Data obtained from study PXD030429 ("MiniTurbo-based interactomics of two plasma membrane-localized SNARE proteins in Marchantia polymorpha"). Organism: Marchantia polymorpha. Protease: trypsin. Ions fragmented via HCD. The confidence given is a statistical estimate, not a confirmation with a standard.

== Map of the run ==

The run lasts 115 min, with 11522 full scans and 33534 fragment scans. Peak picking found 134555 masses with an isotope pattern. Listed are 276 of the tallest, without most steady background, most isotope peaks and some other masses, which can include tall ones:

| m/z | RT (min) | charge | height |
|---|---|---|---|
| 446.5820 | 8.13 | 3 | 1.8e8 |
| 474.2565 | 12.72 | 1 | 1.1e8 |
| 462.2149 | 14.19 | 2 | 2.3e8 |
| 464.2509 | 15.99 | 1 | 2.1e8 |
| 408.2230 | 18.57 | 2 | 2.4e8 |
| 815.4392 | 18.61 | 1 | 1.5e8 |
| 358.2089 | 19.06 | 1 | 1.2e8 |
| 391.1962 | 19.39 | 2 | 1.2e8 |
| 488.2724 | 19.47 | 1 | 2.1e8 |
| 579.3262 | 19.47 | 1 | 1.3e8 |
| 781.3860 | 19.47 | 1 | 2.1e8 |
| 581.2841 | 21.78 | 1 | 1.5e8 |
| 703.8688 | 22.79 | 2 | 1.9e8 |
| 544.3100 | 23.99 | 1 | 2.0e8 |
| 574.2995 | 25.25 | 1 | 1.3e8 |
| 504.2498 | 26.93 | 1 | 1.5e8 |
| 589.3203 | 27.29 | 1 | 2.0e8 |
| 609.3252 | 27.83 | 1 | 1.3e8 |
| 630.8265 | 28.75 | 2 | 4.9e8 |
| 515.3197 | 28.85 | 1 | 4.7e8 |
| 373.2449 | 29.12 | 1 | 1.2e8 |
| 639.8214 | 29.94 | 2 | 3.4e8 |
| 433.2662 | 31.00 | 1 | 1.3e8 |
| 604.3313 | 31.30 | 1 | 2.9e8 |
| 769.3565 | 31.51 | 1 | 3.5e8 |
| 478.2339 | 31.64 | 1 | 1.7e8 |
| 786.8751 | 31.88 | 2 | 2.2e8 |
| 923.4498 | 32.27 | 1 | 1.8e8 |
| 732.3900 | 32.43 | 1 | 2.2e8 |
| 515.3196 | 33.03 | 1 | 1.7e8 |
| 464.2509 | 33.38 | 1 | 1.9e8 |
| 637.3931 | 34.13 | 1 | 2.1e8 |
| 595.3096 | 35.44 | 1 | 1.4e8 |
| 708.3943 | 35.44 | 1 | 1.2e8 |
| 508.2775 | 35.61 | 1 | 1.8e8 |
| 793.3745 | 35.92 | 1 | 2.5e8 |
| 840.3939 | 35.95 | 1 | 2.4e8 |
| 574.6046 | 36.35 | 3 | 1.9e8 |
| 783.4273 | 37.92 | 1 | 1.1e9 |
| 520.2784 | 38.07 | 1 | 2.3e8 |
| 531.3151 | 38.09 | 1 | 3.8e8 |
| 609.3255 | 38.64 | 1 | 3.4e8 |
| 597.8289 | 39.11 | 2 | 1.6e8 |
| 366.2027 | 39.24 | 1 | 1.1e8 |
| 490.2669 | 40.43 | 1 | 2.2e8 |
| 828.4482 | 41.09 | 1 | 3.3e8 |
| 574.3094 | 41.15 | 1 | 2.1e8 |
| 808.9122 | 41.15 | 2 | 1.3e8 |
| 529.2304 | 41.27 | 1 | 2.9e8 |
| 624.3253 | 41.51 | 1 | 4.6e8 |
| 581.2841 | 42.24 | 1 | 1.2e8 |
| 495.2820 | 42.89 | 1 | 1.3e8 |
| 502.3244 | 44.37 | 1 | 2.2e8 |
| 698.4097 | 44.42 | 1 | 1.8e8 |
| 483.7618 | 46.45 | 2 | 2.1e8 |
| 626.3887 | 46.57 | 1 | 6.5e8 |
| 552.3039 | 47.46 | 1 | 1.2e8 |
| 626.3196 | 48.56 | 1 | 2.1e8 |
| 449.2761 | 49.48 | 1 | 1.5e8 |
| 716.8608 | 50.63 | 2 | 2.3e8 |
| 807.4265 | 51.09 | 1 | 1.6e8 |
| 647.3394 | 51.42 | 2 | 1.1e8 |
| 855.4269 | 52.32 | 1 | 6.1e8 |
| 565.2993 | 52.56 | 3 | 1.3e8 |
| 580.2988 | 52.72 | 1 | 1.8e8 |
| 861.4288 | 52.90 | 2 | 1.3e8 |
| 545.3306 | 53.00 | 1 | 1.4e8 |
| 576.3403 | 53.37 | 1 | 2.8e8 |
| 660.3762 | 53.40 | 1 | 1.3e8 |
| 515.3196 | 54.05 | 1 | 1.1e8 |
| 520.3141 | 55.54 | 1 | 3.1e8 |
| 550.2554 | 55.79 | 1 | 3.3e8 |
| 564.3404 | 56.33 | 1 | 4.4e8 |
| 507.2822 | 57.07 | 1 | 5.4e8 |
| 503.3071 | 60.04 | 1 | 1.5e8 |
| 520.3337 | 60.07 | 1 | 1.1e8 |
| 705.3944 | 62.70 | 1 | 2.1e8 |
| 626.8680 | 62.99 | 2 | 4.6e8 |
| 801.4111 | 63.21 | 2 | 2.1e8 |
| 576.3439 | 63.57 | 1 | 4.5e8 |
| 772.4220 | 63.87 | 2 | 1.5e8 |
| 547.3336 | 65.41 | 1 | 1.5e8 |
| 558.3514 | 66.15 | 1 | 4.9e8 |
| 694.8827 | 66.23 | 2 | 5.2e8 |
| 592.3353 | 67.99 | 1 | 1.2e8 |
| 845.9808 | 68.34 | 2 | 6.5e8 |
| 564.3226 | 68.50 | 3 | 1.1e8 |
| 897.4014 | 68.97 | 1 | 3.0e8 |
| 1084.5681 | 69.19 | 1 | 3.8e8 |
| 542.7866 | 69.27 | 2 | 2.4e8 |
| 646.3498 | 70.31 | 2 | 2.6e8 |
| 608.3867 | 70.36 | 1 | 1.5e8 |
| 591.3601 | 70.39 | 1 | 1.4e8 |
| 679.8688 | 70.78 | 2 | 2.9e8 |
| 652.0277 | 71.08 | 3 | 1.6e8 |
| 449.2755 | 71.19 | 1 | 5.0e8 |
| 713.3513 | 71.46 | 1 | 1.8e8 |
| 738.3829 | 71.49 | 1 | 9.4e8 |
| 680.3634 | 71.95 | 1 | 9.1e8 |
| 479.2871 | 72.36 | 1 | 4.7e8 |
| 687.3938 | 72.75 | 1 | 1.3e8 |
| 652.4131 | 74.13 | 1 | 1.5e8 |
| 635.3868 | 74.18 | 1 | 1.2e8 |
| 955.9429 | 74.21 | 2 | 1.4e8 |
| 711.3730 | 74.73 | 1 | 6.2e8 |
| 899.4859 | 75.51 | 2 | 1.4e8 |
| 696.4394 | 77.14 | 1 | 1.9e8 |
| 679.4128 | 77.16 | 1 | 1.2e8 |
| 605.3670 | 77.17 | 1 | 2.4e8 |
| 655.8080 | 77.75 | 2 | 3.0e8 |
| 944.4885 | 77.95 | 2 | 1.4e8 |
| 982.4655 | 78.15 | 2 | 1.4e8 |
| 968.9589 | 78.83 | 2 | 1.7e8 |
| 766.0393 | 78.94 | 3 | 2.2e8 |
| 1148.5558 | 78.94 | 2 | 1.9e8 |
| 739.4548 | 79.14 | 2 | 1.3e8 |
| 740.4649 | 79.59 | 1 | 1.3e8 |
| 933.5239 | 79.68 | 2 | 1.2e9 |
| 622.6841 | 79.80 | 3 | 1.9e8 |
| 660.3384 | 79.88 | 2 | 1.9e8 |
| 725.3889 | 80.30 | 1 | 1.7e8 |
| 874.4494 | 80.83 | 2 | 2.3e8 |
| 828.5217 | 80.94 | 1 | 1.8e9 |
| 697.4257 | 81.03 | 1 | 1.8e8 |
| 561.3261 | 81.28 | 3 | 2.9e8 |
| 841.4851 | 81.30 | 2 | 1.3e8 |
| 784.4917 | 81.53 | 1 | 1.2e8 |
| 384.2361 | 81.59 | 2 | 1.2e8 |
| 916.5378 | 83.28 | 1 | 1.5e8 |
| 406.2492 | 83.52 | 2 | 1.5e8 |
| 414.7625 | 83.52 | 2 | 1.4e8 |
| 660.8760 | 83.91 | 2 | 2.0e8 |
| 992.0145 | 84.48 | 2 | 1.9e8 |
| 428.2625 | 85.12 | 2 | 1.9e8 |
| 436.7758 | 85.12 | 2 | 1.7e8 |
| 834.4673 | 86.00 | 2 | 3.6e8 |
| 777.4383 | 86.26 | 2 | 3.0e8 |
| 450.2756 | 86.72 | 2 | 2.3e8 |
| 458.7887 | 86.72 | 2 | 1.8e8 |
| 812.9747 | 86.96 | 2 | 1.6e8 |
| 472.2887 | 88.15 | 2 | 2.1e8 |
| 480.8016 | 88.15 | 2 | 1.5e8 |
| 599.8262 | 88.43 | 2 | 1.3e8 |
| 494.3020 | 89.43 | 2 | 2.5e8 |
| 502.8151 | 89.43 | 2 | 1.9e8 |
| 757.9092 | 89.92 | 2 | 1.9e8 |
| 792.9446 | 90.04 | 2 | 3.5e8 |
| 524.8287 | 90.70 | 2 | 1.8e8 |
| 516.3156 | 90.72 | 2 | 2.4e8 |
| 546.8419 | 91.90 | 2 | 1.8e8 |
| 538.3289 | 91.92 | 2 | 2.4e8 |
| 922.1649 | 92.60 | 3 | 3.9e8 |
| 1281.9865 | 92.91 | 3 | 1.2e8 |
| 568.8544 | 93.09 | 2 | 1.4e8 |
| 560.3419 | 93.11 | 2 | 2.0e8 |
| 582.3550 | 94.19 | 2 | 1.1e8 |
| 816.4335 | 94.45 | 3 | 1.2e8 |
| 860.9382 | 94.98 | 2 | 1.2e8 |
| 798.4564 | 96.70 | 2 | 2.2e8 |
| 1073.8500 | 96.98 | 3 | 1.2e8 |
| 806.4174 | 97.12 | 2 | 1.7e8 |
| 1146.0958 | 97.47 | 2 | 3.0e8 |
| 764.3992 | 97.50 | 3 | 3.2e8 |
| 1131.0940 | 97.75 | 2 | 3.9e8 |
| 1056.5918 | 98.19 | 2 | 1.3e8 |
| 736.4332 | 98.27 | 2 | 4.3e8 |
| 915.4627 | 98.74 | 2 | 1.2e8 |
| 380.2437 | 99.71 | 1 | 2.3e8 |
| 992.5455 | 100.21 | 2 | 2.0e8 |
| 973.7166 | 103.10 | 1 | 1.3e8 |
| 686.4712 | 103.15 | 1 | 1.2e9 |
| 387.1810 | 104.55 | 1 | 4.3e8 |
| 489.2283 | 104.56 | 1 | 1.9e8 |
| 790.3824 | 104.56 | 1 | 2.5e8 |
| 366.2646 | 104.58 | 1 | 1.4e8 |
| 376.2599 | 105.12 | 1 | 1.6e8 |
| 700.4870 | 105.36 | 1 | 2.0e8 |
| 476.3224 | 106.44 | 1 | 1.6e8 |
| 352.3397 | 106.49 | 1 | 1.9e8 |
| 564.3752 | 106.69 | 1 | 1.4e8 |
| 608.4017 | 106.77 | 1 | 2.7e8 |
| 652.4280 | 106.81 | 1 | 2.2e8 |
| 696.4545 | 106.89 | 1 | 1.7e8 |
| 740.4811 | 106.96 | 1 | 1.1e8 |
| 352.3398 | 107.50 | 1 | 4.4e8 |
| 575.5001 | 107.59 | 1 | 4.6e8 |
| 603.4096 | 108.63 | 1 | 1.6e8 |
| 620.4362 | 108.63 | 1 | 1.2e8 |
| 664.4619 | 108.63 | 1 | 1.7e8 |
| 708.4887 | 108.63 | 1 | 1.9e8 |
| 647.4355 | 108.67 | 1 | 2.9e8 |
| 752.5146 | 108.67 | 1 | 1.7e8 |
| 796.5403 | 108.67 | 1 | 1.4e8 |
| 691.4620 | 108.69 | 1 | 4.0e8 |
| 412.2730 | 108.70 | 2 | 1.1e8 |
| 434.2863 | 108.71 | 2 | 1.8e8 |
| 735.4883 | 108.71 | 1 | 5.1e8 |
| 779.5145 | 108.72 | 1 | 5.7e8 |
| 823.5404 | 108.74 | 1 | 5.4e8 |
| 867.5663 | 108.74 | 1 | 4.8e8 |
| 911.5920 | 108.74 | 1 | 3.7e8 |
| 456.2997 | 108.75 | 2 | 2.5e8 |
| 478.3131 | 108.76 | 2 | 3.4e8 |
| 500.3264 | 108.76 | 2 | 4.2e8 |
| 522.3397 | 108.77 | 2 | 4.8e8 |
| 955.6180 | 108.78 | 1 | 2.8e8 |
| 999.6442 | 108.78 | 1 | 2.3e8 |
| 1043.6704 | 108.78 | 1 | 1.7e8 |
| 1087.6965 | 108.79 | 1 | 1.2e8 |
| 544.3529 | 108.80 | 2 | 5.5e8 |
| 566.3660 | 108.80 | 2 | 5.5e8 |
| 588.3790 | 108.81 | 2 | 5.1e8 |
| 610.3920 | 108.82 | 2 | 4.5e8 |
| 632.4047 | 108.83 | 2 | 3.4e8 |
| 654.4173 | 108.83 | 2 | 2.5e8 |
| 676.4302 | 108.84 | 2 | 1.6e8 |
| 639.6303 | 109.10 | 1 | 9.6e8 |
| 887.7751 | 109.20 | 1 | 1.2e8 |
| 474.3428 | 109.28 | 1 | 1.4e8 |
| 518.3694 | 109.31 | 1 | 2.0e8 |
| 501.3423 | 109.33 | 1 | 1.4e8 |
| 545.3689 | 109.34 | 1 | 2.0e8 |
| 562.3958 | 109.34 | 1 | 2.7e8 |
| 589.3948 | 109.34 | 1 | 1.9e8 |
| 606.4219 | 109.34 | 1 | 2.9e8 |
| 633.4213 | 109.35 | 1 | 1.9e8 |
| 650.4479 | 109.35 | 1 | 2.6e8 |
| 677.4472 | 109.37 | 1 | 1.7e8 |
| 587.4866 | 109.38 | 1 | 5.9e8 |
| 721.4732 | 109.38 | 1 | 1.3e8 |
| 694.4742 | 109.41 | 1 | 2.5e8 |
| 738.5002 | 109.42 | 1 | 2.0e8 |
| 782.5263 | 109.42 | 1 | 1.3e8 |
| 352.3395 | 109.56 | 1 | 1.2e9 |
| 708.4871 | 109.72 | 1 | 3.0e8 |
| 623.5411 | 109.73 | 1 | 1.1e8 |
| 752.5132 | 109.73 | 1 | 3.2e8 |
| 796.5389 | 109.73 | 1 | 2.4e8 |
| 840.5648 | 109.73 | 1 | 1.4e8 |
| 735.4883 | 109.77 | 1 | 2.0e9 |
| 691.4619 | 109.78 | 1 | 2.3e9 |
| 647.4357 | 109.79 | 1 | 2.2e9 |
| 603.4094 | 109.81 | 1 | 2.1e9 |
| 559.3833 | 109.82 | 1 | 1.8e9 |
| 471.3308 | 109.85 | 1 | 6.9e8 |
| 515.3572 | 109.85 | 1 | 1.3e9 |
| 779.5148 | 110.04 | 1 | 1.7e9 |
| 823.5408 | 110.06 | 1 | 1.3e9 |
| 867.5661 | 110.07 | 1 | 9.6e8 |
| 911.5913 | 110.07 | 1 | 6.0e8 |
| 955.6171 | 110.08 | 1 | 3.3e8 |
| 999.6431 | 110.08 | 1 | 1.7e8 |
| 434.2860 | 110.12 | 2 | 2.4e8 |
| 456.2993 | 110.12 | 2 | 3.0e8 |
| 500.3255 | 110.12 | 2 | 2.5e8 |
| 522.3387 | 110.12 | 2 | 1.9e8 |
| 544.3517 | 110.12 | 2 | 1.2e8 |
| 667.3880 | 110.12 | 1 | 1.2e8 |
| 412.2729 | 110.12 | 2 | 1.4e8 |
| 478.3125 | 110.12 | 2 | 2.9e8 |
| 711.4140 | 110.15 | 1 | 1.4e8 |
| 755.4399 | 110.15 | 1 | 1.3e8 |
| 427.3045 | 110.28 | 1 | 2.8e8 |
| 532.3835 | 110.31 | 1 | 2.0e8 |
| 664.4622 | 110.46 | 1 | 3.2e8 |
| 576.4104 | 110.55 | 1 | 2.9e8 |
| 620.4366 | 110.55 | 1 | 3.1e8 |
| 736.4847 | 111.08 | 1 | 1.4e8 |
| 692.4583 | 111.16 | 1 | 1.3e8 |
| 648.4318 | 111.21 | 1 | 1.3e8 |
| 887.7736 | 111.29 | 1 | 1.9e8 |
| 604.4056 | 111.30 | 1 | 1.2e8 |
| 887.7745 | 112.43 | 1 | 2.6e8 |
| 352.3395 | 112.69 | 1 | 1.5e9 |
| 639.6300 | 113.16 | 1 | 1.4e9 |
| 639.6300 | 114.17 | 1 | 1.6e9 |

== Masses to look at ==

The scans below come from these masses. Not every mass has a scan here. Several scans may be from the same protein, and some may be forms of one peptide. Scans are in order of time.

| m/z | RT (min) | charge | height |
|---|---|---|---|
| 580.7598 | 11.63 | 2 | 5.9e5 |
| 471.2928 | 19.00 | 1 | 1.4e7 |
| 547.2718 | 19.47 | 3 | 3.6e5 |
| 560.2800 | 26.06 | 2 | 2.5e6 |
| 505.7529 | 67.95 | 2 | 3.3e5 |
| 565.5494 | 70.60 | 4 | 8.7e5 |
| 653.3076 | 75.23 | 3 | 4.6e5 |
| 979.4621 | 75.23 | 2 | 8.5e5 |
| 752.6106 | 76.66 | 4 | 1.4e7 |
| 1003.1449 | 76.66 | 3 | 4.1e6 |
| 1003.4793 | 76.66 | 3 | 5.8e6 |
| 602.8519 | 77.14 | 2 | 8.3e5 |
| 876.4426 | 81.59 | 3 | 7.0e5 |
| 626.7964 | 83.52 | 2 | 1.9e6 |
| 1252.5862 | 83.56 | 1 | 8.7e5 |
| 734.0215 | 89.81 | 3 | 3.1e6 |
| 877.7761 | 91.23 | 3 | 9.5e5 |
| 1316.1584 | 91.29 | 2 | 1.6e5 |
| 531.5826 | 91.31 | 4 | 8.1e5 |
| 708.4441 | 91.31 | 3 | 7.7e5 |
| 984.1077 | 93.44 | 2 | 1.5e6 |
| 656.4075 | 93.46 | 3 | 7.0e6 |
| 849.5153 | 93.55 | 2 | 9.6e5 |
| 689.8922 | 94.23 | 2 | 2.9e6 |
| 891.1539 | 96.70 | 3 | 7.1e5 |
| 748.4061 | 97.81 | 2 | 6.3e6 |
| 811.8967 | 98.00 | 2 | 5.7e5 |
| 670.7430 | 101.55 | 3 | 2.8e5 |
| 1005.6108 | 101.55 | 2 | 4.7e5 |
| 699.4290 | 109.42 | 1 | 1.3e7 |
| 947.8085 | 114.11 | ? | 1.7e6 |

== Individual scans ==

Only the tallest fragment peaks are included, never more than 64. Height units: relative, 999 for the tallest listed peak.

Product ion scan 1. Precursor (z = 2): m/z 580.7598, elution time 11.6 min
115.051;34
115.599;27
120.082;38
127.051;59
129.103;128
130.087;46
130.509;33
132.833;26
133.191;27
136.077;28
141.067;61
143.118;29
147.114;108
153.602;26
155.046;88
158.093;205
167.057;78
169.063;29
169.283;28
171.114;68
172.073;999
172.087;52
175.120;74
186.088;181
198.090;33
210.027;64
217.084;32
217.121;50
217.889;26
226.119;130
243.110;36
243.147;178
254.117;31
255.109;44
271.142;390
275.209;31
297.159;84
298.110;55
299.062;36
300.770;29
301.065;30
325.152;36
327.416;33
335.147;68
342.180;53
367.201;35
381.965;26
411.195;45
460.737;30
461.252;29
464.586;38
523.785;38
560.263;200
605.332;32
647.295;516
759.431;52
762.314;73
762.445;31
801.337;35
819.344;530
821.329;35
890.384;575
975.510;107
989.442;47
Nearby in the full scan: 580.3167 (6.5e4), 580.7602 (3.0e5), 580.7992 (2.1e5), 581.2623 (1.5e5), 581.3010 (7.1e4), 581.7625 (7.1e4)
Best hit: GNVAGDSPQC[+57.0215]R
Probability correct: 0.99
Source protein: Importin subunit alpha (AXG93_154s1720, A0A176VIB3)
Fragment ions:
143.118  int. VA-CO
155.046  b2-NH3
158.093  y1-NH3
171.114  int. VA
172.073  b2
175.120  y1
226.119  int. PQ
243.147  a3
254.117  b3-NH3
271.142  b3
325.152  b4-NH3
335.147  y2
342.180  b4
560.263  y4
647.295  y5
762.314  y6
801.337  y7-H2O
819.344  y7
890.384  y8
989.442  y9

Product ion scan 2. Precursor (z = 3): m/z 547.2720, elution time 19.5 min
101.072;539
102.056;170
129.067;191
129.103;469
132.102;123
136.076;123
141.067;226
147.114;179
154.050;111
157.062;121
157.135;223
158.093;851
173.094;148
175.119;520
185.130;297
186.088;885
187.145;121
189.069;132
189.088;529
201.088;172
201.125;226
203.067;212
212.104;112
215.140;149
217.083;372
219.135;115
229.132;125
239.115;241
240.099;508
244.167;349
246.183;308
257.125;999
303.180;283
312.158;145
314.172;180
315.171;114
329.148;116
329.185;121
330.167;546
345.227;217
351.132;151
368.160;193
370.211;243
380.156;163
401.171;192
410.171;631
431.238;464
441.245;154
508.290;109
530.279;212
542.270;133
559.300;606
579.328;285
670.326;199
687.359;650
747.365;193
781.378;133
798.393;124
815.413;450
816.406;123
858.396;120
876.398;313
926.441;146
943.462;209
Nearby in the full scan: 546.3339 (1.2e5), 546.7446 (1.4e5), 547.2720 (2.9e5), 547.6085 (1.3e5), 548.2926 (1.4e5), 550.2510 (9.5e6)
Best hit: unassigned

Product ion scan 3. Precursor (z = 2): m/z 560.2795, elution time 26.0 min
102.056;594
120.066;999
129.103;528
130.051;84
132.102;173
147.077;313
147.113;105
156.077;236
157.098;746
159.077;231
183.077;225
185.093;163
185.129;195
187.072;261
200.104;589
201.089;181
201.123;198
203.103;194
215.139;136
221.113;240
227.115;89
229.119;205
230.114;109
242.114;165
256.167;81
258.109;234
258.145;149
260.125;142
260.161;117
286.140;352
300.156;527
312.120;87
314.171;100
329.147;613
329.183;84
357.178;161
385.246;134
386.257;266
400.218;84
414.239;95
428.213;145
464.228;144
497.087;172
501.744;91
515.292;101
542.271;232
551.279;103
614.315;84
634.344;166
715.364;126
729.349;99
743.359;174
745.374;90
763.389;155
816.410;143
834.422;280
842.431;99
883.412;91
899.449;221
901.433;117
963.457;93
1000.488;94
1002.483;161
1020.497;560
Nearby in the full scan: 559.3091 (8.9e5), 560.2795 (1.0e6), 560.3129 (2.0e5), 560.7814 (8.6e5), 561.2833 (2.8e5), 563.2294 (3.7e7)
Best hit: VGEAEKDLGTT
Probability correct: 0.99
Source protein: Importin subunit alpha (AXG93_154s1720, A0A176VIB3)
Fragment ions:
102.056  y1-H2O
120.066  y1
129.103  a2
157.098  b2
159.077  int. GT
183.077  int. EA-H2O
187.072  int. GE
201.089  int. EA
201.123  int. DL-CO
203.103  y2-H2O
221.113  y2
229.119  int. DL
258.109  int. GEA
258.145  a3
260.125  y3-H2O
286.140  b3
329.183  a4
357.178  b4
414.239  int. KDLG
501.744  y10-H2O++
551.279  precursor-H2O++
614.315  b6
634.344  y6
729.349  b7
745.374  y7-H2O
763.389  y7
816.410  y8-H2O
834.422  y8
842.431  b8
899.449  b9
963.457  y9
1000.488  b10
1002.483  y10-H2O
1020.497  y10

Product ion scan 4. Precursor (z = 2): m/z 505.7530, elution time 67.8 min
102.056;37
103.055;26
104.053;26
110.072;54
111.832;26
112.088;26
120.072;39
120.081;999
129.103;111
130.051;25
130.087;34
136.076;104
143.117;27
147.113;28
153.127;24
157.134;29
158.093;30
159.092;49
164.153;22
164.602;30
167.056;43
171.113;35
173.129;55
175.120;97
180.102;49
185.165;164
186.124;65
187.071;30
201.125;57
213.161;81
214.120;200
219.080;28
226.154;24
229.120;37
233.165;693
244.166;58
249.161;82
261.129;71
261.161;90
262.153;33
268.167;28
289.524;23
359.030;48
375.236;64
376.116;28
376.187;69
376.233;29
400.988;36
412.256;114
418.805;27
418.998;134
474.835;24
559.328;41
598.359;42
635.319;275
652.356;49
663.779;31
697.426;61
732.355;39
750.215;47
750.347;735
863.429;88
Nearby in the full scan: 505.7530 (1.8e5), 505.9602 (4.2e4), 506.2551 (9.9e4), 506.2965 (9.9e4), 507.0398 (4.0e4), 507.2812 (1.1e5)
Best hit: FLDMELSR
Probability correct: 0.99
Source protein: 26S proteasome regulatory subunit RPN7 (AXG93_2018s1130, A0A176WFP0)
Fragment ions:
102.056  immonium E
104.053  immonium M
112.088  immonium R-NH3
120.081  immonium F
158.093  y1-NH3
173.129  int. LS-CO
175.120  y1
201.125  int. LS
229.120  int. LD
233.165  a2
261.161  b2
262.153  y2
375.236  y3
376.116  int. DME
376.187  b3
635.319  y5
750.347  y6
863.429  y7

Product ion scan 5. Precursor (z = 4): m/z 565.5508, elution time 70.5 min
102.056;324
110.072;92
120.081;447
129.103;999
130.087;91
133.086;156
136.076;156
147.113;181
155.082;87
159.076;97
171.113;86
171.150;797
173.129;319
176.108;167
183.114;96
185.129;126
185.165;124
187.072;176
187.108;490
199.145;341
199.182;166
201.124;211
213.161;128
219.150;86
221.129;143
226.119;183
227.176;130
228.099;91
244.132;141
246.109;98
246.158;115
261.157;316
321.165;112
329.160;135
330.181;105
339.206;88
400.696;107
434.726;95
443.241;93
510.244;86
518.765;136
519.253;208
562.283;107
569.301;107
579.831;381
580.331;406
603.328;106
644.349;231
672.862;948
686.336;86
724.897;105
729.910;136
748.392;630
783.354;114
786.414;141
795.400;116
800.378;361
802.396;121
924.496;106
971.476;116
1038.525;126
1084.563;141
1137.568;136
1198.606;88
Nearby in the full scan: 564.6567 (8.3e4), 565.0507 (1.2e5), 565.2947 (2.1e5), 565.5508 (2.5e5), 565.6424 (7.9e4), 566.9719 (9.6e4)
Best hit: IKDAEENLGESEVREALLNK selected as M+2
Probability correct: 0.90
Source protein: 26S proteasome regulatory subunit RPN7 (AXG93_2018s1130, A0A176WFP0)
Fragment ions:
102.056  immonium E
129.103  y1-H2O
130.087  y1-NH3
147.113  y1
244.132  y2-NH3
261.157  y2
339.206  b3-H2O
400.696  b7++
579.831  y10++
580.331  y10++ isotope
644.349  y11++
672.862  y12++
686.336  b6
783.354  b7-NH3
786.414  y14++
800.378  b7

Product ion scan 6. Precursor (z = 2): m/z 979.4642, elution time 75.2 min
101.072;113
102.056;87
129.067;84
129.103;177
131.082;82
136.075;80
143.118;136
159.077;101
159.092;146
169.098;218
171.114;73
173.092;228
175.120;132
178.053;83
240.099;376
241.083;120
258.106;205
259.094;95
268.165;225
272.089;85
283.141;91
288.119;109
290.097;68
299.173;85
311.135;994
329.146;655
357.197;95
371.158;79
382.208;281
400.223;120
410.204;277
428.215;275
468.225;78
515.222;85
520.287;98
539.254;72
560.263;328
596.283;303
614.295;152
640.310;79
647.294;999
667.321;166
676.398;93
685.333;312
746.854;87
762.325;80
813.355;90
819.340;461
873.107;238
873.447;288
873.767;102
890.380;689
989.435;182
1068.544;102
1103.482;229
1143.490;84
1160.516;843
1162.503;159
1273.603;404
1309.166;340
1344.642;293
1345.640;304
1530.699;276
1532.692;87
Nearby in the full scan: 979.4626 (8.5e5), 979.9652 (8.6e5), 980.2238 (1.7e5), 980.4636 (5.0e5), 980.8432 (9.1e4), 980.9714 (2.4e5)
Relative to scan 1, this peptide measures about 797.41 Da heavier. The peaks in common include scan 1's y1, y4, y5, y6, y7, y8 and y9. Moved by the same mass: that scan's b3 to 1068.544 (b10 here).
Best hit: EQAVWALGNVAGDSPQC[+57.0215]R
Probability correct: 0.99
Source protein: Importin subunit alpha (AXG93_154s1720, A0A176VIB3)
Fragment ions:
101.072  immonium Q
102.056  a1
129.067  int. AG
143.118  int. AV-CO
159.092  immonium W
171.114  int. AV
175.120  y1
240.099  b2-H2O
241.083  b2-NH3
258.106  b2
299.173  int. QAV
311.135  b3-H2O
329.146  b3
400.223  a4
410.204  b4-H2O
428.215  b4
560.263  y4
596.283  b5-H2O
614.295  b5
647.294  y5
667.321  b6-H2O
685.333  b6
762.325  y6
819.340  y7
890.380  y8
989.435  y9
1068.544  b10
1103.482  y10
1143.490  y11-NH3
1160.516  y11
1273.603  y12
1344.642  y13
1345.640  y13 isotope
1530.699  y14

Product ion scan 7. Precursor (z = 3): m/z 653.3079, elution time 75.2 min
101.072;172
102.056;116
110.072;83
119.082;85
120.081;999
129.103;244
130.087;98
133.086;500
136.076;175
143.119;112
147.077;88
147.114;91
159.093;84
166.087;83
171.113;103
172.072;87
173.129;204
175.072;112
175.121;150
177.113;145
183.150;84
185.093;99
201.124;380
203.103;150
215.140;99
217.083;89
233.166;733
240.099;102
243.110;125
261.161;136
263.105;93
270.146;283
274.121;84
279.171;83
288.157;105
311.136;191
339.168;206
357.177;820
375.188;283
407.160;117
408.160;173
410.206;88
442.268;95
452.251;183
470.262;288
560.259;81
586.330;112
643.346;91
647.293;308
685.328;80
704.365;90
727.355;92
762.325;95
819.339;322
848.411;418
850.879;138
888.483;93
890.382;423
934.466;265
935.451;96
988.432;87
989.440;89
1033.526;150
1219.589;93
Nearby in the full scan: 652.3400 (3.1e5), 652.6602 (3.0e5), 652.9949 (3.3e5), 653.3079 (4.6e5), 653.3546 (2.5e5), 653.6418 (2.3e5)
Same neutral mass as scan 6, at another charge and at about the same time. The peaks in common include that scan's b6, y1, y4, y5, y6, y7, y8 and y9.
Best hit: EQAVWALGNVAGDSPQC[+57.0215]R
Probability correct: 0.90
Source protein: Importin subunit alpha (AXG93_154s1720, A0A176VIB3)
Fragment ions:
101.072  immonium Q
102.056  a1
159.093  immonium W
175.121  y1
240.099  b2-H2O
311.136  b3-H2O
410.206  b4-H2O
560.259  y4
647.293  y5
685.328  b6
762.325  y6
819.339  y7
890.382  y8
989.440  y9

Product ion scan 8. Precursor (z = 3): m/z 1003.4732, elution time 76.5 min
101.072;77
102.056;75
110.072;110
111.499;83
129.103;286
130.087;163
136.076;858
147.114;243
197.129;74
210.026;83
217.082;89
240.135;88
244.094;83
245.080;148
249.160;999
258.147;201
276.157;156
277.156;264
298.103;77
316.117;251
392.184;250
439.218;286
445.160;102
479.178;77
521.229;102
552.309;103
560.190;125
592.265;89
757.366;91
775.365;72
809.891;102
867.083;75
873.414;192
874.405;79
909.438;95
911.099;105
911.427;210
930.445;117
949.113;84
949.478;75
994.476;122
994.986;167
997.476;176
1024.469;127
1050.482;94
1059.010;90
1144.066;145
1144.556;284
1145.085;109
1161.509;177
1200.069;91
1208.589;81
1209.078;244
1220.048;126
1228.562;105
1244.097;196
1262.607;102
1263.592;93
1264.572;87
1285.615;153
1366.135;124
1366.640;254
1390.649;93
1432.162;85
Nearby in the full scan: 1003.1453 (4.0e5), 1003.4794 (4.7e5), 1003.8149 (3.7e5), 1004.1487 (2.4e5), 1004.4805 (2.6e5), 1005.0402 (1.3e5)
Best hit: YIDEAEGLEKIEN[+0.9840]LQTHDNNEIYEK
Probability correct: 0.50
Close rivals: YIDEAEGLEKIENLQTHDNNEIYEK selected as M+1 0.25; another sequence or form 0.25
Either deamidation, or the instrument picked a heavier isotope.
Source protein: Importin subunit alpha (AXG93_154s1720, A0A176VIB3), if the peptide is right
Fragment ions, taking the likeliest candidate:
101.072  immonium Q
102.056  immonium E
110.072  immonium H
129.103  y1-H2O
130.087  y1-NH3
136.076  immonium Y
147.114  y1
217.082  int. DE-CO
244.094  int. NE
245.080  int. DE
249.160  a2
258.147  y2-H2O
276.157  y2
277.156  b2
298.103  int. DEA-H2O
316.117  int. DEA
392.184  b3
439.218  y3
445.160  int. DEAE
521.229  b4
552.309  y4
592.265  b5
809.891  b14++
873.414  b8-H2O
874.405  y14++
909.438  y7
911.427  y23+++
994.986  y16++
997.476  precursor-H2O+++
1024.469  y8
1050.482  b18++
1144.556  y19++
1161.509  y9
1200.069  y20-H2O++
1209.078  y20++
1220.048  b21-H2O++
1285.615  b22++
1366.640  y23++
1390.649  b12

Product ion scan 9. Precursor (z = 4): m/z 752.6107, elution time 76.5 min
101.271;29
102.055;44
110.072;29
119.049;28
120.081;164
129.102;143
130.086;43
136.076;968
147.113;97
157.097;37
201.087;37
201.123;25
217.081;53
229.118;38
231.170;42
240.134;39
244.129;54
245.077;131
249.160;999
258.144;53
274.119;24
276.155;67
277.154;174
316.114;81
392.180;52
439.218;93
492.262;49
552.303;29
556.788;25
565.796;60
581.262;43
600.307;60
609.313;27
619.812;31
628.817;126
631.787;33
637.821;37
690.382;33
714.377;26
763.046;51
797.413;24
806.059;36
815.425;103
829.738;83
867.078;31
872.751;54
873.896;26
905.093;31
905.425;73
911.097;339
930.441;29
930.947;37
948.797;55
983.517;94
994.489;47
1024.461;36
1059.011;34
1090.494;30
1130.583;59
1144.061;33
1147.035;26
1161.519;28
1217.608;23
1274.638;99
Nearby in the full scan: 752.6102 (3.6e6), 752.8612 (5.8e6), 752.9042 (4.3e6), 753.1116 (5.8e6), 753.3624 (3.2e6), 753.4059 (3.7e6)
Best hit: YIDEAEGLEKIENLQTHDNNEIYEK
Probability correct: 0.99
Source protein: Importin subunit alpha (AXG93_154s1720, A0A176VIB3)
Fragment ions:
102.055  immonium E
110.072  immonium H
129.102  y1-H2O
130.086  y1-NH3
136.076  immonium Y
147.113  y1
201.087  int. EA
201.123  int. ID-CO
217.081  int. DE-CO
229.118  int. ID
245.077  int. DE
249.160  a2
258.144  y2-H2O
276.155  y2
277.154  b2
316.114  int. DEA
392.180  b3
439.218  y3
552.303  y4
581.262  y9++
631.787  y10++
763.046  y19+++
806.059  y20+++
829.738  y21+++
872.751  y22+++
873.896  y14++
911.097  y23+++
930.441  y15++
930.947  y15++ isotope
948.797  y24+++
994.489  y16++
1024.461  y8
1059.011  y17++
1144.061  y19++
1161.519  y9

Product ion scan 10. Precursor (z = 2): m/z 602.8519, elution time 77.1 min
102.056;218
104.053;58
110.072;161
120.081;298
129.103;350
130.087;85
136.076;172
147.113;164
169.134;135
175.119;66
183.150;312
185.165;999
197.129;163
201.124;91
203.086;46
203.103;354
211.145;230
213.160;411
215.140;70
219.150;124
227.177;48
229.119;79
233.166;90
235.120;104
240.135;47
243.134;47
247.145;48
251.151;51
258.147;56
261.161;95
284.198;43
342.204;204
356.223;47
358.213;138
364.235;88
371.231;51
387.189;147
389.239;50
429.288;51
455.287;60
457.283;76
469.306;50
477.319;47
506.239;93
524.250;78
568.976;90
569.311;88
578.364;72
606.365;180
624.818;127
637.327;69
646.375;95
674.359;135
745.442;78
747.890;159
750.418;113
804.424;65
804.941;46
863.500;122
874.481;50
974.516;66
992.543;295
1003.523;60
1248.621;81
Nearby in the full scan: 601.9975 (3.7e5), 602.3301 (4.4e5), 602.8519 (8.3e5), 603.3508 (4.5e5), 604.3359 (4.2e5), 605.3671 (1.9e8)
Best hit: LVELLLHPSPS
Probability correct: 0.99
Source protein: Importin subunit alpha (AXG93_154s1720, A0A176VIB3)
Fragment ions:
102.056  immonium E
110.072  immonium H
185.165  a2
203.103  y2
213.160  b2
342.204  b3
364.235  int. LLH
387.189  y4
455.287  b4
469.306  int. ELLL
477.319  int. LLLH
506.239  y5-H2O
524.250  y5
637.327  y6
750.418  y7
863.500  y8
992.543  y9

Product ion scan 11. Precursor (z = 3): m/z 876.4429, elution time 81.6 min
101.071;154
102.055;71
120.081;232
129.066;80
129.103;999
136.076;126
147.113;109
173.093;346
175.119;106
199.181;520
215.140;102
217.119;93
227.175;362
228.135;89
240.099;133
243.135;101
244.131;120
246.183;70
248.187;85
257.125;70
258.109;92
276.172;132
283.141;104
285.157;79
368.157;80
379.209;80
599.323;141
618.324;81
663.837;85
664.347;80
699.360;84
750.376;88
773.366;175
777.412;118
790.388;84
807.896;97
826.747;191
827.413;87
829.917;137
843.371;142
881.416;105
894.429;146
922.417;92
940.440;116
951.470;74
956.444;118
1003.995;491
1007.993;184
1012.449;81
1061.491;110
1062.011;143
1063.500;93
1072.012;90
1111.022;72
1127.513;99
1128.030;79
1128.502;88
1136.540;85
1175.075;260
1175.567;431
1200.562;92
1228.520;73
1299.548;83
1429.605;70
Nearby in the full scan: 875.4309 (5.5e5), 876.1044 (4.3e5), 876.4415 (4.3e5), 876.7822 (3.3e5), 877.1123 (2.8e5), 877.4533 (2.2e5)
Best hit: LLEQQNLEIGYDAAKGEYVDMVK selected as M+1
Probability correct: 0.90
Source protein: Uncharacterized protein (AXG93_2619s1100, A0A176VMT4)
Fragment ions:
101.071  immonium Q
102.055  immonium E
129.103  y1-H2O
136.076  immonium Y
147.113  y1
199.181  a2
227.175  b2
246.183  y2
258.109  int. DAA
773.366  y14++
829.917  y15++
894.429  y16++
940.440  y8
951.470  b8-NH3
1007.993  y18++
1063.500  y19-NH3++
1072.012  y19++
1200.562  y21++

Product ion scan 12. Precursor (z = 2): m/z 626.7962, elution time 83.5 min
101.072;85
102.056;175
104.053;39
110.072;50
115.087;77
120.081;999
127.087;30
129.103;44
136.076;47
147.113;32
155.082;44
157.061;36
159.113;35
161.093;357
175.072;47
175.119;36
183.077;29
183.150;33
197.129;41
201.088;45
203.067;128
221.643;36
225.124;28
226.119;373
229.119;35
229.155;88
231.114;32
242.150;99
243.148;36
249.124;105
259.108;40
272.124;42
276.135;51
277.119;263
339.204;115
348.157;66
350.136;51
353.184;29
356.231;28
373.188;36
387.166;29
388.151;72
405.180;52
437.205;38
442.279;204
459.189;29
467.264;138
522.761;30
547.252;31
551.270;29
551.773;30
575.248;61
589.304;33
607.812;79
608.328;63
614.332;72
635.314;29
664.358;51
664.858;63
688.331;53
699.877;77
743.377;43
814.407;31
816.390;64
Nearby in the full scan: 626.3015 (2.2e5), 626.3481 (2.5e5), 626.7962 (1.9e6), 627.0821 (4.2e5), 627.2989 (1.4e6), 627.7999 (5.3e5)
Best hit: SDFPQLQFEAA
Probability correct: 0.99
Source protein: Importin subunit alpha (AXG93_154s1720, A0A176VIB3)
Fragment ions:
101.072  immonium Q
102.056  immonium E
120.081  immonium F
161.093  y2
175.072  a2
203.067  b2
272.124  y3-H2O
339.204  int. PQL
348.157  int. FEA
350.136  b3
373.188  int. FPQ
387.166  int. QFE-H2O
405.180  int. QFE
437.205  y4
467.264  int. PQLQ
547.252  y5-H2O
575.248  b5
614.332  int. PQLQF
688.331  b6
743.377  int. PQLQFE
816.390  b7

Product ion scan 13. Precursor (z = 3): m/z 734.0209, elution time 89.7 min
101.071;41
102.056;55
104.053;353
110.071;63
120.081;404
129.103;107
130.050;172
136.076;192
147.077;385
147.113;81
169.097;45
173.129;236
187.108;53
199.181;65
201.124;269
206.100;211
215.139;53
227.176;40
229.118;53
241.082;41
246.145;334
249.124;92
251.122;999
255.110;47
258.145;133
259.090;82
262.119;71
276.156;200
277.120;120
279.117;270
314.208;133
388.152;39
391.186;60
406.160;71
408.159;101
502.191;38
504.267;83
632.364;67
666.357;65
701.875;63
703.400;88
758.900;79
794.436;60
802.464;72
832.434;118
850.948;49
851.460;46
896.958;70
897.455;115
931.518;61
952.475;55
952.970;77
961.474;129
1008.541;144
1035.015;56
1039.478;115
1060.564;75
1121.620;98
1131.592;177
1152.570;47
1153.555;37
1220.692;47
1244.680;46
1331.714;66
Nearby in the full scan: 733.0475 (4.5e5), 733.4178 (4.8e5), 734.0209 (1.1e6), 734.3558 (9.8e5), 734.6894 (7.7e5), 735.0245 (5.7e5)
Best hit: MFEEFNASIAEEVAKLDEK
Probability correct: 0.99
Source protein: 26S proteasome regulatory subunit RPN7 (AXG93_2018s1130, A0A176WFP0)
Fragment ions:
102.056  immonium E
104.053  immonium M
120.081  immonium F
129.103  y1-H2O
147.113  y1
173.129  int. SI-CO
201.124  int. SI
229.118  int. EV
249.124  int. FE-CO
251.122  a2
258.145  y2-H2O
262.119  int. FN
276.156  y2
277.120  int. FE
279.117  b2
388.152  int. FEE-H2O
391.186  y3
406.160  int. FEE
408.159  b3
504.267  y4
632.364  y5
666.357  y12++
701.875  y13++
703.400  y6
758.900  y14++
802.464  y7
832.434  y15++
896.958  y16++
897.455  y16++ isotope
931.518  y8
952.475  y17-H2O++
952.970  y17-NH3++
961.474  y17++
1035.015  y18++
1060.564  y9
1131.592  y10
1244.680  y11
1331.714  y12

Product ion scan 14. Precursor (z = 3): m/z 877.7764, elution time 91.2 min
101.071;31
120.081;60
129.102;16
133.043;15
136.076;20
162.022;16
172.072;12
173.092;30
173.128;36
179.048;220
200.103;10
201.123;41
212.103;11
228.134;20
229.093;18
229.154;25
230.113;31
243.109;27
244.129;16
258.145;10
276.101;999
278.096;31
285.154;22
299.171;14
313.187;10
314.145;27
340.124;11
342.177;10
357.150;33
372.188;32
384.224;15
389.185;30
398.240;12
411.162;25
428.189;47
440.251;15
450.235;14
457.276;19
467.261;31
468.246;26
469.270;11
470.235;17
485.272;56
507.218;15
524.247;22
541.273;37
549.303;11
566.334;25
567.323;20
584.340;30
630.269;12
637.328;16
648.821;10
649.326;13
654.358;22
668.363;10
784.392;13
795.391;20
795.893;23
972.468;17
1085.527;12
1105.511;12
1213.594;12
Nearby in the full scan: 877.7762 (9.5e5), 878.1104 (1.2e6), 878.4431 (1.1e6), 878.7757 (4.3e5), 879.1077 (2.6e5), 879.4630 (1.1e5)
Best hit: TVGNIVTGDDLQTQFIINNQALPC[+57.0215]
Probability correct: 0.90
Source protein: Importin subunit alpha (AXG93_154s1720, A0A176VIB3)
Fragment ions:
101.071  immonium Q
120.081  immonium F
133.043  immonium C(cam)
172.072  int. GN
173.128  a2
179.048  y1
200.103  int. QA
201.123  b2
212.103  int. QT-H2O
228.134  int. NI
229.093  int. NN
230.113  int. QT
243.109  int. NQ
258.145  b3
276.101  y2
285.154  int. GNI
313.187  int. QAL
314.145  int. NQA
342.177  int. INN
357.150  int. NNQ
372.188  b4
384.224  int. VGNI
389.185  y3
428.189  int. NNQA
457.276  a5
467.261  b5-H2O
468.246  b5-NH3
470.235  int. INNQ
485.272  b5
566.334  b6-H2O
584.340  b6
668.363  b7-NH3
972.468  b10

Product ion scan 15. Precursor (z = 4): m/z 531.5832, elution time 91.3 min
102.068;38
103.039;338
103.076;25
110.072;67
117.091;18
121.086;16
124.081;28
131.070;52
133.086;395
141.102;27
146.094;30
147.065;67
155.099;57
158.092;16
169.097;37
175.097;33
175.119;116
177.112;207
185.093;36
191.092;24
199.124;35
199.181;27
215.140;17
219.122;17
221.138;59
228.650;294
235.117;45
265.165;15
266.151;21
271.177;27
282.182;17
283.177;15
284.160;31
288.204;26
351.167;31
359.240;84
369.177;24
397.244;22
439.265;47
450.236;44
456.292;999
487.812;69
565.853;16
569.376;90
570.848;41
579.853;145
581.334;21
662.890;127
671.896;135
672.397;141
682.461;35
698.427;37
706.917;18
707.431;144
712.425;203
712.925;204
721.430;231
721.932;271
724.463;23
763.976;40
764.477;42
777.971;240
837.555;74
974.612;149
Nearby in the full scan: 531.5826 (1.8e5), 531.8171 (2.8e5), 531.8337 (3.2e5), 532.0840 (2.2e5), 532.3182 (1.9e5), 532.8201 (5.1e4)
Best hit: RLVELLLHPSPSVLIPALR
Probability correct: 0.99
Source protein: Importin subunit alpha (AXG93_154s1720, A0A176VIB3)
Fragment ions:
110.072  immonium H
141.102  int. PA-CO
158.092  y1-NH3
169.097  int. PA
175.119  y1
185.093  int. PS
228.650  y4++
235.117  int. HP
266.151  int. PSV-H2O
271.177  y2-NH3
282.182  int. IPA
284.160  int. PSV
288.204  y2
359.240  y3
369.177  int. PSPS
397.244  int. PSVL
439.265  y4-NH3
456.292  y4
487.812  b8++
569.376  y5
570.848  b10-H2O++
579.853  b10++
662.890  b12-H2O++
671.896  b12++
672.397  b12++ isotope
682.461  y6
712.425  b13-H2O++
712.925  b13-H2O++ isotope
721.430  b13++
721.932  b13++ isotope
777.971  b14++
837.555  b7
974.612  b8

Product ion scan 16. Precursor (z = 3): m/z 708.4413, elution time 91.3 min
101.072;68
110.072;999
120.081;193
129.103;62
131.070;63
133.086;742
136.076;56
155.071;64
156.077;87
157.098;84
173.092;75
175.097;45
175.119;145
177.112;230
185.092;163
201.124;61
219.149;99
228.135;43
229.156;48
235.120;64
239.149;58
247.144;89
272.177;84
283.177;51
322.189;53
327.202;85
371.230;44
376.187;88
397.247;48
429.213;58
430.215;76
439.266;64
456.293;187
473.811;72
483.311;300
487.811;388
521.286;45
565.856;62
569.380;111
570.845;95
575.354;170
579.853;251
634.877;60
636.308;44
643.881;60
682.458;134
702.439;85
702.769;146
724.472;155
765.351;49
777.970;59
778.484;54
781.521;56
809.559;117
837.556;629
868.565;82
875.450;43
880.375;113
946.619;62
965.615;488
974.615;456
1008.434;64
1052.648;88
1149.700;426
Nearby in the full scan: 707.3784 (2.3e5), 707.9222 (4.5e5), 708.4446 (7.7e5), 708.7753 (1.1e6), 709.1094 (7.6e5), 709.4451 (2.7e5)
The same neutral mass as scan 15, at another charge and at about the same time. Recurring here: scan 15's b8, b8++, b10++, b14++, y1, y4, y5 and y6.
Best hit: RLVELLLHPSPSVLIPALR
Probability correct: 0.99
Source protein: Importin subunit alpha (AXG93_154s1720, A0A176VIB3)
Fragment ions:
110.072  immonium H
157.098  int. PS-CO
175.119  y1
185.092  int. PS
235.120  int. HP
397.247  int. PSVL
439.266  y4-NH3
456.293  y4
483.311  y9++
487.811  b8++
569.380  y5
570.845  b10-H2O++
575.354  y11++
579.853  b10++
634.877  y12-H2O++
643.881  y12++
682.458  y6
702.439  precursor-H2O+++
702.769  precursor-NH3+++
724.472  b6
777.970  b14++
809.559  a7
837.556  b7
868.565  y8
946.619  a8
965.615  y9
974.615  b8
1052.648  y10
1149.700  y11
Another precursor seems to contribute: VFEISLADLQQDEDQAFR (3+), giving b2 247.144, y2 322.189, b3 376.187, y4 521.286, y5 636.308, y6 765.351, b8 875.450, y7 880.375, y8 1008.434

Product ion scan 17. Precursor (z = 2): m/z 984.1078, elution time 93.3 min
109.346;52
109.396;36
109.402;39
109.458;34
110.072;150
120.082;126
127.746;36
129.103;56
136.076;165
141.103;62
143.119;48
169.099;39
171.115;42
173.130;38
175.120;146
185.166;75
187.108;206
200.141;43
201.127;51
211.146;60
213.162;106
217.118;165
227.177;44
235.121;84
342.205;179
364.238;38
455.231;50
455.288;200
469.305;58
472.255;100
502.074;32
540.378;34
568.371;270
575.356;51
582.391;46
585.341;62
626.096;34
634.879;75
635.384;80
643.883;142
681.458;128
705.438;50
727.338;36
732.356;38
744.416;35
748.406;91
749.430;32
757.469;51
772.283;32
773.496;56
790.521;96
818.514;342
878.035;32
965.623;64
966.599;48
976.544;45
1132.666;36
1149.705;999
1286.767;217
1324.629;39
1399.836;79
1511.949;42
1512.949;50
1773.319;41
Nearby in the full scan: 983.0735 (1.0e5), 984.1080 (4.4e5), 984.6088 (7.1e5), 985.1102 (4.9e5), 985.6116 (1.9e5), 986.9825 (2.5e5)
Compared with scan 16, this peptide measures about 156.10 Da lighter. The peaks in common include scan 16's y1, y9, y11, y11++ and y12++. Moved by the same mass: scan 16's b6 to 568.371 (b5 here), b7 to 681.458 (b6 here), b8 to 818.514 (b7 here).
Best hit: LVELLLHPSPSVLIPALR
Probability correct: 0.99
Source protein: Importin subunit alpha (AXG93_154s1720, A0A176VIB3)
Fragment ions:
110.072  immonium H
141.103  int. PA-CO
169.099  int. PA
175.120  y1
185.166  a2
187.108  int. SV
211.146  int. IP
213.162  b2
227.177  int. LL
235.121  int. HP
342.205  b3
364.238  int. LLH
455.288  b4
469.305  int. ELLL
540.378  a5
568.371  b5
575.356  y11++
634.879  y12-H2O++
635.384  y12-NH3++
643.883  y12++
681.458  b6
790.521  a7
818.514  b7
878.035  y16++
965.623  y9
1132.666  y11-NH3
1149.705  y11
1286.767  y12
1399.836  y13
1511.949  b14
1512.949  y14

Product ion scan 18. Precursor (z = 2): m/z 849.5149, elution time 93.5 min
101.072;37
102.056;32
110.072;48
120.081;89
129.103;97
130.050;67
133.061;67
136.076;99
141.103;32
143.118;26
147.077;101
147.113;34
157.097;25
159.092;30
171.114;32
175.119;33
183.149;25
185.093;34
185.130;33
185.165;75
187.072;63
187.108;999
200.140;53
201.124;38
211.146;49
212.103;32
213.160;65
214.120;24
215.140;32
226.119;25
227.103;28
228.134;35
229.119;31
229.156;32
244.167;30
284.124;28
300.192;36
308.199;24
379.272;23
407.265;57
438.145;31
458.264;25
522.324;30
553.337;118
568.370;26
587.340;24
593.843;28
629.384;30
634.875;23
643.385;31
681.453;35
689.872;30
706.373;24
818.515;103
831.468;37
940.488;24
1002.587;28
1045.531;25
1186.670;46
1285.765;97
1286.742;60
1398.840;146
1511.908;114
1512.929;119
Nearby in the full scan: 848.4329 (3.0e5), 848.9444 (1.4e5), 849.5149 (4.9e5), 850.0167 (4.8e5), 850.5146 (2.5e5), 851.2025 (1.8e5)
Against scan 17, the neutral mass is about 269.19 Da lighter. The peaks in common include that scan's b2, b5, b6 and b7.
Best hit: LVELLLHPSPSVLIPA
Probability correct: 0.99
Source protein: Importin subunit alpha (AXG93_154s1720, A0A176VIB3)
Fragment ions:
102.056  immonium E
110.072  immonium H
157.097  int. PS-CO
183.149  int. IP-CO
185.093  int. PS
185.165  a2
187.108  y2
201.124  int. VE-CO
211.146  int. IP
213.160  b2
229.119  int. VE
300.192  y3
568.370  b5
593.843  b11++
643.385  b12++
681.453  b6
818.515  b7
1002.587  b9
1186.670  b11
1285.765  b12
1398.840  b13
1511.908  b14

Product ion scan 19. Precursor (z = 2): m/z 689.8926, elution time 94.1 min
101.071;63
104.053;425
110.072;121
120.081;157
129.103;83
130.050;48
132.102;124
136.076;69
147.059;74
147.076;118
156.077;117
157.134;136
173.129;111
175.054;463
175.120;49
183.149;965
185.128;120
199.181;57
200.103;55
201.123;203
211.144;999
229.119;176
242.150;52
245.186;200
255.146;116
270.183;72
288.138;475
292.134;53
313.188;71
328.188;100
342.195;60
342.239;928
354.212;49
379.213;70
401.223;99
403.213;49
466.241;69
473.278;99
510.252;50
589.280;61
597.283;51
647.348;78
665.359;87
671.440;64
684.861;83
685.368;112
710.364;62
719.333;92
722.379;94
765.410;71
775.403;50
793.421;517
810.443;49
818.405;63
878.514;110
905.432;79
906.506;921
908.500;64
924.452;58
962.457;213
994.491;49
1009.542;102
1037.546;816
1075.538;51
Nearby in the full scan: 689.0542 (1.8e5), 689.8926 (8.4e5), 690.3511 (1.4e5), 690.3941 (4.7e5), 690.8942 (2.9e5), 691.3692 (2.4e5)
Best hit: DLVLSHGALMPLL
Probability correct: 0.99
Source protein: Importin subunit alpha (AXG93_154s1720, A0A176VIB3)
Fragment ions:
104.053  immonium M
110.072  immonium H
132.102  y1
157.134  int. AL-CO
183.149  int. PL-CO
185.128  int. AL
201.123  a2
211.144  int. PL
229.119  b2
242.150  int. GAL
245.186  y2
328.188  b3
342.239  y3
473.278  y4
647.348  b6-H2O
665.359  b6
722.379  b7
793.421  b8
878.514  a9
906.506  b9
1037.546  b10

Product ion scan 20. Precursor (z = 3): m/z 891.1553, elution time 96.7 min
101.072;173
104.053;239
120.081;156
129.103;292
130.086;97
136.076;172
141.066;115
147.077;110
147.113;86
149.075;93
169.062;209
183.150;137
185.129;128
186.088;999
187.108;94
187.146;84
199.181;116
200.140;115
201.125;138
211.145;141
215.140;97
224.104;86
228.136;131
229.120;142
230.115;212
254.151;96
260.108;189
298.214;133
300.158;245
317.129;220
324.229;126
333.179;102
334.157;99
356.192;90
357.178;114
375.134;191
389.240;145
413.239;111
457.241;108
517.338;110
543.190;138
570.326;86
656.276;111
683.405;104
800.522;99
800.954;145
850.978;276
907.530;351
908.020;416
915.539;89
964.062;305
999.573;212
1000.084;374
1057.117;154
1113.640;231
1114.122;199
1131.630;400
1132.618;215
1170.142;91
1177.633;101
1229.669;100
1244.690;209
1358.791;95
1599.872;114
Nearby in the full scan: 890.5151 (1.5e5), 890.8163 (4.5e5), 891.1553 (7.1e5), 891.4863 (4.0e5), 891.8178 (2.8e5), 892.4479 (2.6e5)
Best hit: ANMQDLAILTGGQLISEDLGLKLEK selected as M+1
Probability correct: 0.98
Source protein: Uncharacterized protein (AXG93_2619s1100, A0A176VMT4)
Fragment ions:
101.072  immonium Q
104.053  immonium M
129.103  y1-H2O
130.086  y1-NH3
147.113  y1
169.062  b2-NH3
185.129  int. LA
186.088  b2
187.146  int. LT-CO
201.125  int. IS
215.140  int. LT
229.120  int. DL
260.108  int. MQ
298.214  int. LAI
300.158  int. DLA
317.129  b3
356.192  int. GGQL
357.178  int. QDL
375.134  int. MQD
389.240  y3
413.239  int. DLAI
517.338  y4
543.190  b5-NH3
656.276  b6-NH3
800.522  y7
850.978  y16++
907.530  y17++
915.539  y8
964.062  y18++
999.573  y19++
1113.640  y21++
1131.630  y10
1132.618  b22-H2O++

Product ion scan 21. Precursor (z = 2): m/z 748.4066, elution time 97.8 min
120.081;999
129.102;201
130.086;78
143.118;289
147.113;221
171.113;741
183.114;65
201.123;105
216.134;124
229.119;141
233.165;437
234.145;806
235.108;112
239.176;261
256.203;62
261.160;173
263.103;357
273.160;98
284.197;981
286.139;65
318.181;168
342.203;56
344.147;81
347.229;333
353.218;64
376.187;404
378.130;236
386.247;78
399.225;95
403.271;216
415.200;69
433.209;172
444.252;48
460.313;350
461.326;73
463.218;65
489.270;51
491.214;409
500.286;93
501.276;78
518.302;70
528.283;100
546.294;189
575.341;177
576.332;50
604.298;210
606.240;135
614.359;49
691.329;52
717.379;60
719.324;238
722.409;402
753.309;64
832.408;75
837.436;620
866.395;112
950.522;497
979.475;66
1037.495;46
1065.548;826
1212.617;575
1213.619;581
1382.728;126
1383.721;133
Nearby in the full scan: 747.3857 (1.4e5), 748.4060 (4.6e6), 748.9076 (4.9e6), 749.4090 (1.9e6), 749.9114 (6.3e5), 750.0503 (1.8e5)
Best hit: LGLFDLDFDLISK
Probability correct: 0.99
Source protein: 26S proteasome regulatory subunit RPN7 (AXG93_2018s1130, A0A176WFP0)
Fragment ions:
120.081  immonium F
129.102  y1-H2O
130.086  y1-NH3
143.118  a2
147.113  y1
171.113  b2
183.114  int. IS-H2O
201.123  int. IS
216.134  y2-H2O
229.119  int. DL
233.165  int. LF-CO
234.145  y2
235.108  int. FD-CO
256.203  a3
261.160  int. LF
263.103  int. FD
284.197  b3
318.181  int. GLF
342.203  int. DLI
344.147  int. DLD
347.229  y3
376.187  int. LFD
378.130  int. DFD
433.209  int. GLFD
460.313  y4
489.270  int. LFDL
491.214  int. FDLD
518.302  a5
528.283  b5-H2O
546.294  b5
575.341  y5
722.409  y6
837.436  y7
950.522  y8
1065.548  y9
1212.617  y10
1213.619  y10 isotope
1382.728  y12
1383.721  y12 isotope

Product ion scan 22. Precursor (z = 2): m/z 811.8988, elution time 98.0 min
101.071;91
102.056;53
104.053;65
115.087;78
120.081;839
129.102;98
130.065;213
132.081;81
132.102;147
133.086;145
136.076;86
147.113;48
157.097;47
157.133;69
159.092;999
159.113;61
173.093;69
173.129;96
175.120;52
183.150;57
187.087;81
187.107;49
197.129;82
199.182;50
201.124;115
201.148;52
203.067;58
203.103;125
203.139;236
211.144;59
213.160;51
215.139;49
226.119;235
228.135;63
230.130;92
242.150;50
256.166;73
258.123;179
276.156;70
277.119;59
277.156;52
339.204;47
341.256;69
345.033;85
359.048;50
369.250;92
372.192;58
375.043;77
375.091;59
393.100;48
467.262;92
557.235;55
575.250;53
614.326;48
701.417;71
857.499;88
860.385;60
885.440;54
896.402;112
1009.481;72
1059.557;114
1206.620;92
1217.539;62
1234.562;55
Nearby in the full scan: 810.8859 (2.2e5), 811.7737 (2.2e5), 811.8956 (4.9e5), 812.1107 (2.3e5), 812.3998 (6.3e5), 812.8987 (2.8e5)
Best hit: SDFPQLQFEAAWAL
Probability correct: 0.70
Close rivals: another sequence or form 0.30
Source protein: Importin subunit alpha (AXG93_154s1720, A0A176VIB3), if the peptide is right
Fragment ions:
101.071  immonium Q
102.056  immonium E
120.081  immonium F
132.102  y1
159.092  immonium W
203.067  b2
203.139  y2
339.204  int. PQL
467.262  int. PQLQ
557.235  b5-H2O
575.250  b5
614.326  int. PQLQF
1217.539  b11-NH3
1234.562  b11

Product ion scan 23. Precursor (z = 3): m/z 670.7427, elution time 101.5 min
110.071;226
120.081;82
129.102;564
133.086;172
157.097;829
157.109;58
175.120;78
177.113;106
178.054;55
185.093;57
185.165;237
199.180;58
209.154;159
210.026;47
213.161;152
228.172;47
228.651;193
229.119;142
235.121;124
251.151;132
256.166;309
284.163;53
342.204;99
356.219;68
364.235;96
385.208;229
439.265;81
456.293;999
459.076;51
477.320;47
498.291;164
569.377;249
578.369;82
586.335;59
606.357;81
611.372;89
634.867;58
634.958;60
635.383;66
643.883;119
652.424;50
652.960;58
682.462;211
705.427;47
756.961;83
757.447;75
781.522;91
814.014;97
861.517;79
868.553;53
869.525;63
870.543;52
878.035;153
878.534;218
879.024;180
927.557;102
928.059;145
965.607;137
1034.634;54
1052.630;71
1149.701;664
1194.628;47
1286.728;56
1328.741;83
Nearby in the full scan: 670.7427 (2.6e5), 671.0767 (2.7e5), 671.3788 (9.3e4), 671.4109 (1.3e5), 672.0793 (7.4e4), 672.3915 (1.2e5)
Compared with scan 17, the neutral mass is about 43.01 Da heavier. Shared peaks include scan 17's y1, y9, y11, y12++ and y16++. Moved by the same mass: that scan's b2 to 256.166, b3 to 385.208, b4 to 498.291, b5 to 611.372, b7 to 861.517.
Best hit: [+43.0058]-LVELLLHPSPSVLIPALR
Probability correct: 0.90
Source protein: Importin subunit alpha (AXG93_154s1720, A0A176VIB3)
Fragment ions:
110.071  immonium H
129.102  a1
157.097  b1
157.109  y1-H2O
175.120  y1
185.093  int. PS
185.165  int. VL-CO
213.161  int. VL
228.172  a2
228.651  y4++
229.119  int. VE
235.121  int. HP
251.151  int. LH
256.166  b2
284.163  int. PSV
342.204  int. VEL
356.219  int. ELL
364.235  int. LLH
385.208  b3
439.265  y4-NH3
456.293  y4
477.320  int. LLLH
498.291  b4
569.377  y5
611.372  b5
634.867  y12-H2O++
643.883  y12++
682.462  y6
756.961  y14++
781.522  y7
861.517  b7
868.553  y8
869.525  y16-NH3++
878.035  y16++
878.534  y16++ isotope
927.557  y17++
928.059  y17++ isotope
965.607  y9
1034.634  y10-H2O
1052.630  y10
1149.701  y11
1328.741  b12

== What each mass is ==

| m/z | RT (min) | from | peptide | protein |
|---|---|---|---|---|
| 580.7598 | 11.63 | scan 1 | GNVAGDSPQC[+57.0215]R | Importin subunit alpha (A0A176VIB3) |
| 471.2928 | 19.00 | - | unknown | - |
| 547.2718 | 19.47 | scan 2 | unknown | - |
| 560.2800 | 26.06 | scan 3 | VGEAEKDLGTT | Importin subunit alpha (A0A176VIB3) |
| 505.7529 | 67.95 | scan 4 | FLDMELSR | 26S proteasome regulatory subunit RPN7 (A0A176WFP0) |
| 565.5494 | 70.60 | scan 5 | IKDAEENLGESEVREALLNK selected as M+2 | 26S proteasome regulatory subunit RPN7 (A0A176WFP0) |
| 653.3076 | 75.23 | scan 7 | EQAVWALGNVAGDSPQC[+57.0215]R | Importin subunit alpha (A0A176VIB3) |
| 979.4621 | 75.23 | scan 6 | EQAVWALGNVAGDSPQC[+57.0215]R | Importin subunit alpha (A0A176VIB3) |
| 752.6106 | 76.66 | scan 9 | YIDEAEGLEKIENLQTHDNNEIYEK | Importin subunit alpha (A0A176VIB3) |
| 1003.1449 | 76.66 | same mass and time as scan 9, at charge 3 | YIDEAEGLEKIENLQTHDNNEIYEK | Importin subunit alpha (A0A176VIB3) |
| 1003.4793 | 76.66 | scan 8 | YIDEAEGLEKIEN[+0.9840]LQTHDNNEIYEK (uncertain) | Importin subunit alpha (A0A176VIB3), if the peptide is right |
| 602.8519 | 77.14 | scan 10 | LVELLLHPSPS | Importin subunit alpha (A0A176VIB3) |
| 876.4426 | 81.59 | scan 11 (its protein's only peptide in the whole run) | LLEQQNLEIGYDAAKGEYVDMVK selected as M+1 | Uncharacterized protein (A0A176VMT4) (rests on one peptide) |
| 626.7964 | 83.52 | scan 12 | SDFPQLQFEAA | Importin subunit alpha (A0A176VIB3) |
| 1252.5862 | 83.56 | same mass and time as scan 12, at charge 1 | SDFPQLQFEAA | Importin subunit alpha (A0A176VIB3) |
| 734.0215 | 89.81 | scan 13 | MFEEFNASIAEEVAKLDEK | 26S proteasome regulatory subunit RPN7 (A0A176WFP0) |
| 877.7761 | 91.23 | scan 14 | TVGNIVTGDDLQTQFIINNQALPC[+57.0215] | Importin subunit alpha (A0A176VIB3) |
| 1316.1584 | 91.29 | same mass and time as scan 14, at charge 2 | TVGNIVTGDDLQTQFIINNQALPC[+57.0215] | Importin subunit alpha (A0A176VIB3) |
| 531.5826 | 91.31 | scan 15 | RLVELLLHPSPSVLIPALR | Importin subunit alpha (A0A176VIB3) |
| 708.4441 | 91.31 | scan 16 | RLVELLLHPSPSVLIPALR | Importin subunit alpha (A0A176VIB3) |
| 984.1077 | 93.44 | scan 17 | LVELLLHPSPSVLIPALR | Importin subunit alpha (A0A176VIB3) |
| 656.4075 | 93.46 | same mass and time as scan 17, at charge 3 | LVELLLHPSPSVLIPALR | Importin subunit alpha (A0A176VIB3) |
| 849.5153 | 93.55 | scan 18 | LVELLLHPSPSVLIPA | Importin subunit alpha (A0A176VIB3) |
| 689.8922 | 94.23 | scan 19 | DLVLSHGALMPLL | Importin subunit alpha (A0A176VIB3) |
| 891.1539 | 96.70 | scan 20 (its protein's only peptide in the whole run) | ANMQDLAILTGGQLISEDLGLKLEK selected as M+1 | Uncharacterized protein (A0A176VMT4) (rests on one peptide) |
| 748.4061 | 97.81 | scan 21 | LGLFDLDFDLISK | 26S proteasome regulatory subunit RPN7 (A0A176WFP0) |
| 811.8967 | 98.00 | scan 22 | SDFPQLQFEAAWAL (uncertain) | Importin subunit alpha (A0A176VIB3), if the peptide is right |
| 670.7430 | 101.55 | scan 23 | [+43.0058]-LVELLLHPSPSVLIPALR | Importin subunit alpha (A0A176VIB3) |
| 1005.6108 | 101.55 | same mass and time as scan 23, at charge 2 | [+43.0058]-LVELLLHPSPSVLIPALR | Importin subunit alpha (A0A176VIB3) |
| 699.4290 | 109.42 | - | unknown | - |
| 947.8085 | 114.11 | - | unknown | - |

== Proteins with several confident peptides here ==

- Scans 1, 3, 6, 7, 9, 10, 12, 14, 15, 16, 17, 18, 19 and 23: 11 peptides of Importin subunit alpha (AXG93_154s1720, A0A176VIB3). These scans cover residues 127-137, 176-206, 288-330, 442-452 and 461-485 of its 531 residues. Scans 8 and 22 may belong here too.
- Scans 4, 5, 13 and 21: 4 peptides of 26S proteasome regulatory subunit RPN7 (AXG93_2018s1130, A0A176WFP0). These scans cover residues 71-109, 149-161 and 331-338 of its 391 residues.
- Scans 11 and 20: 2 peptides of Uncharacterized protein (AXG93_2619s1100, A0A176VMT4). These scans cover residues 320-344 and 504-526 of its 600 residues.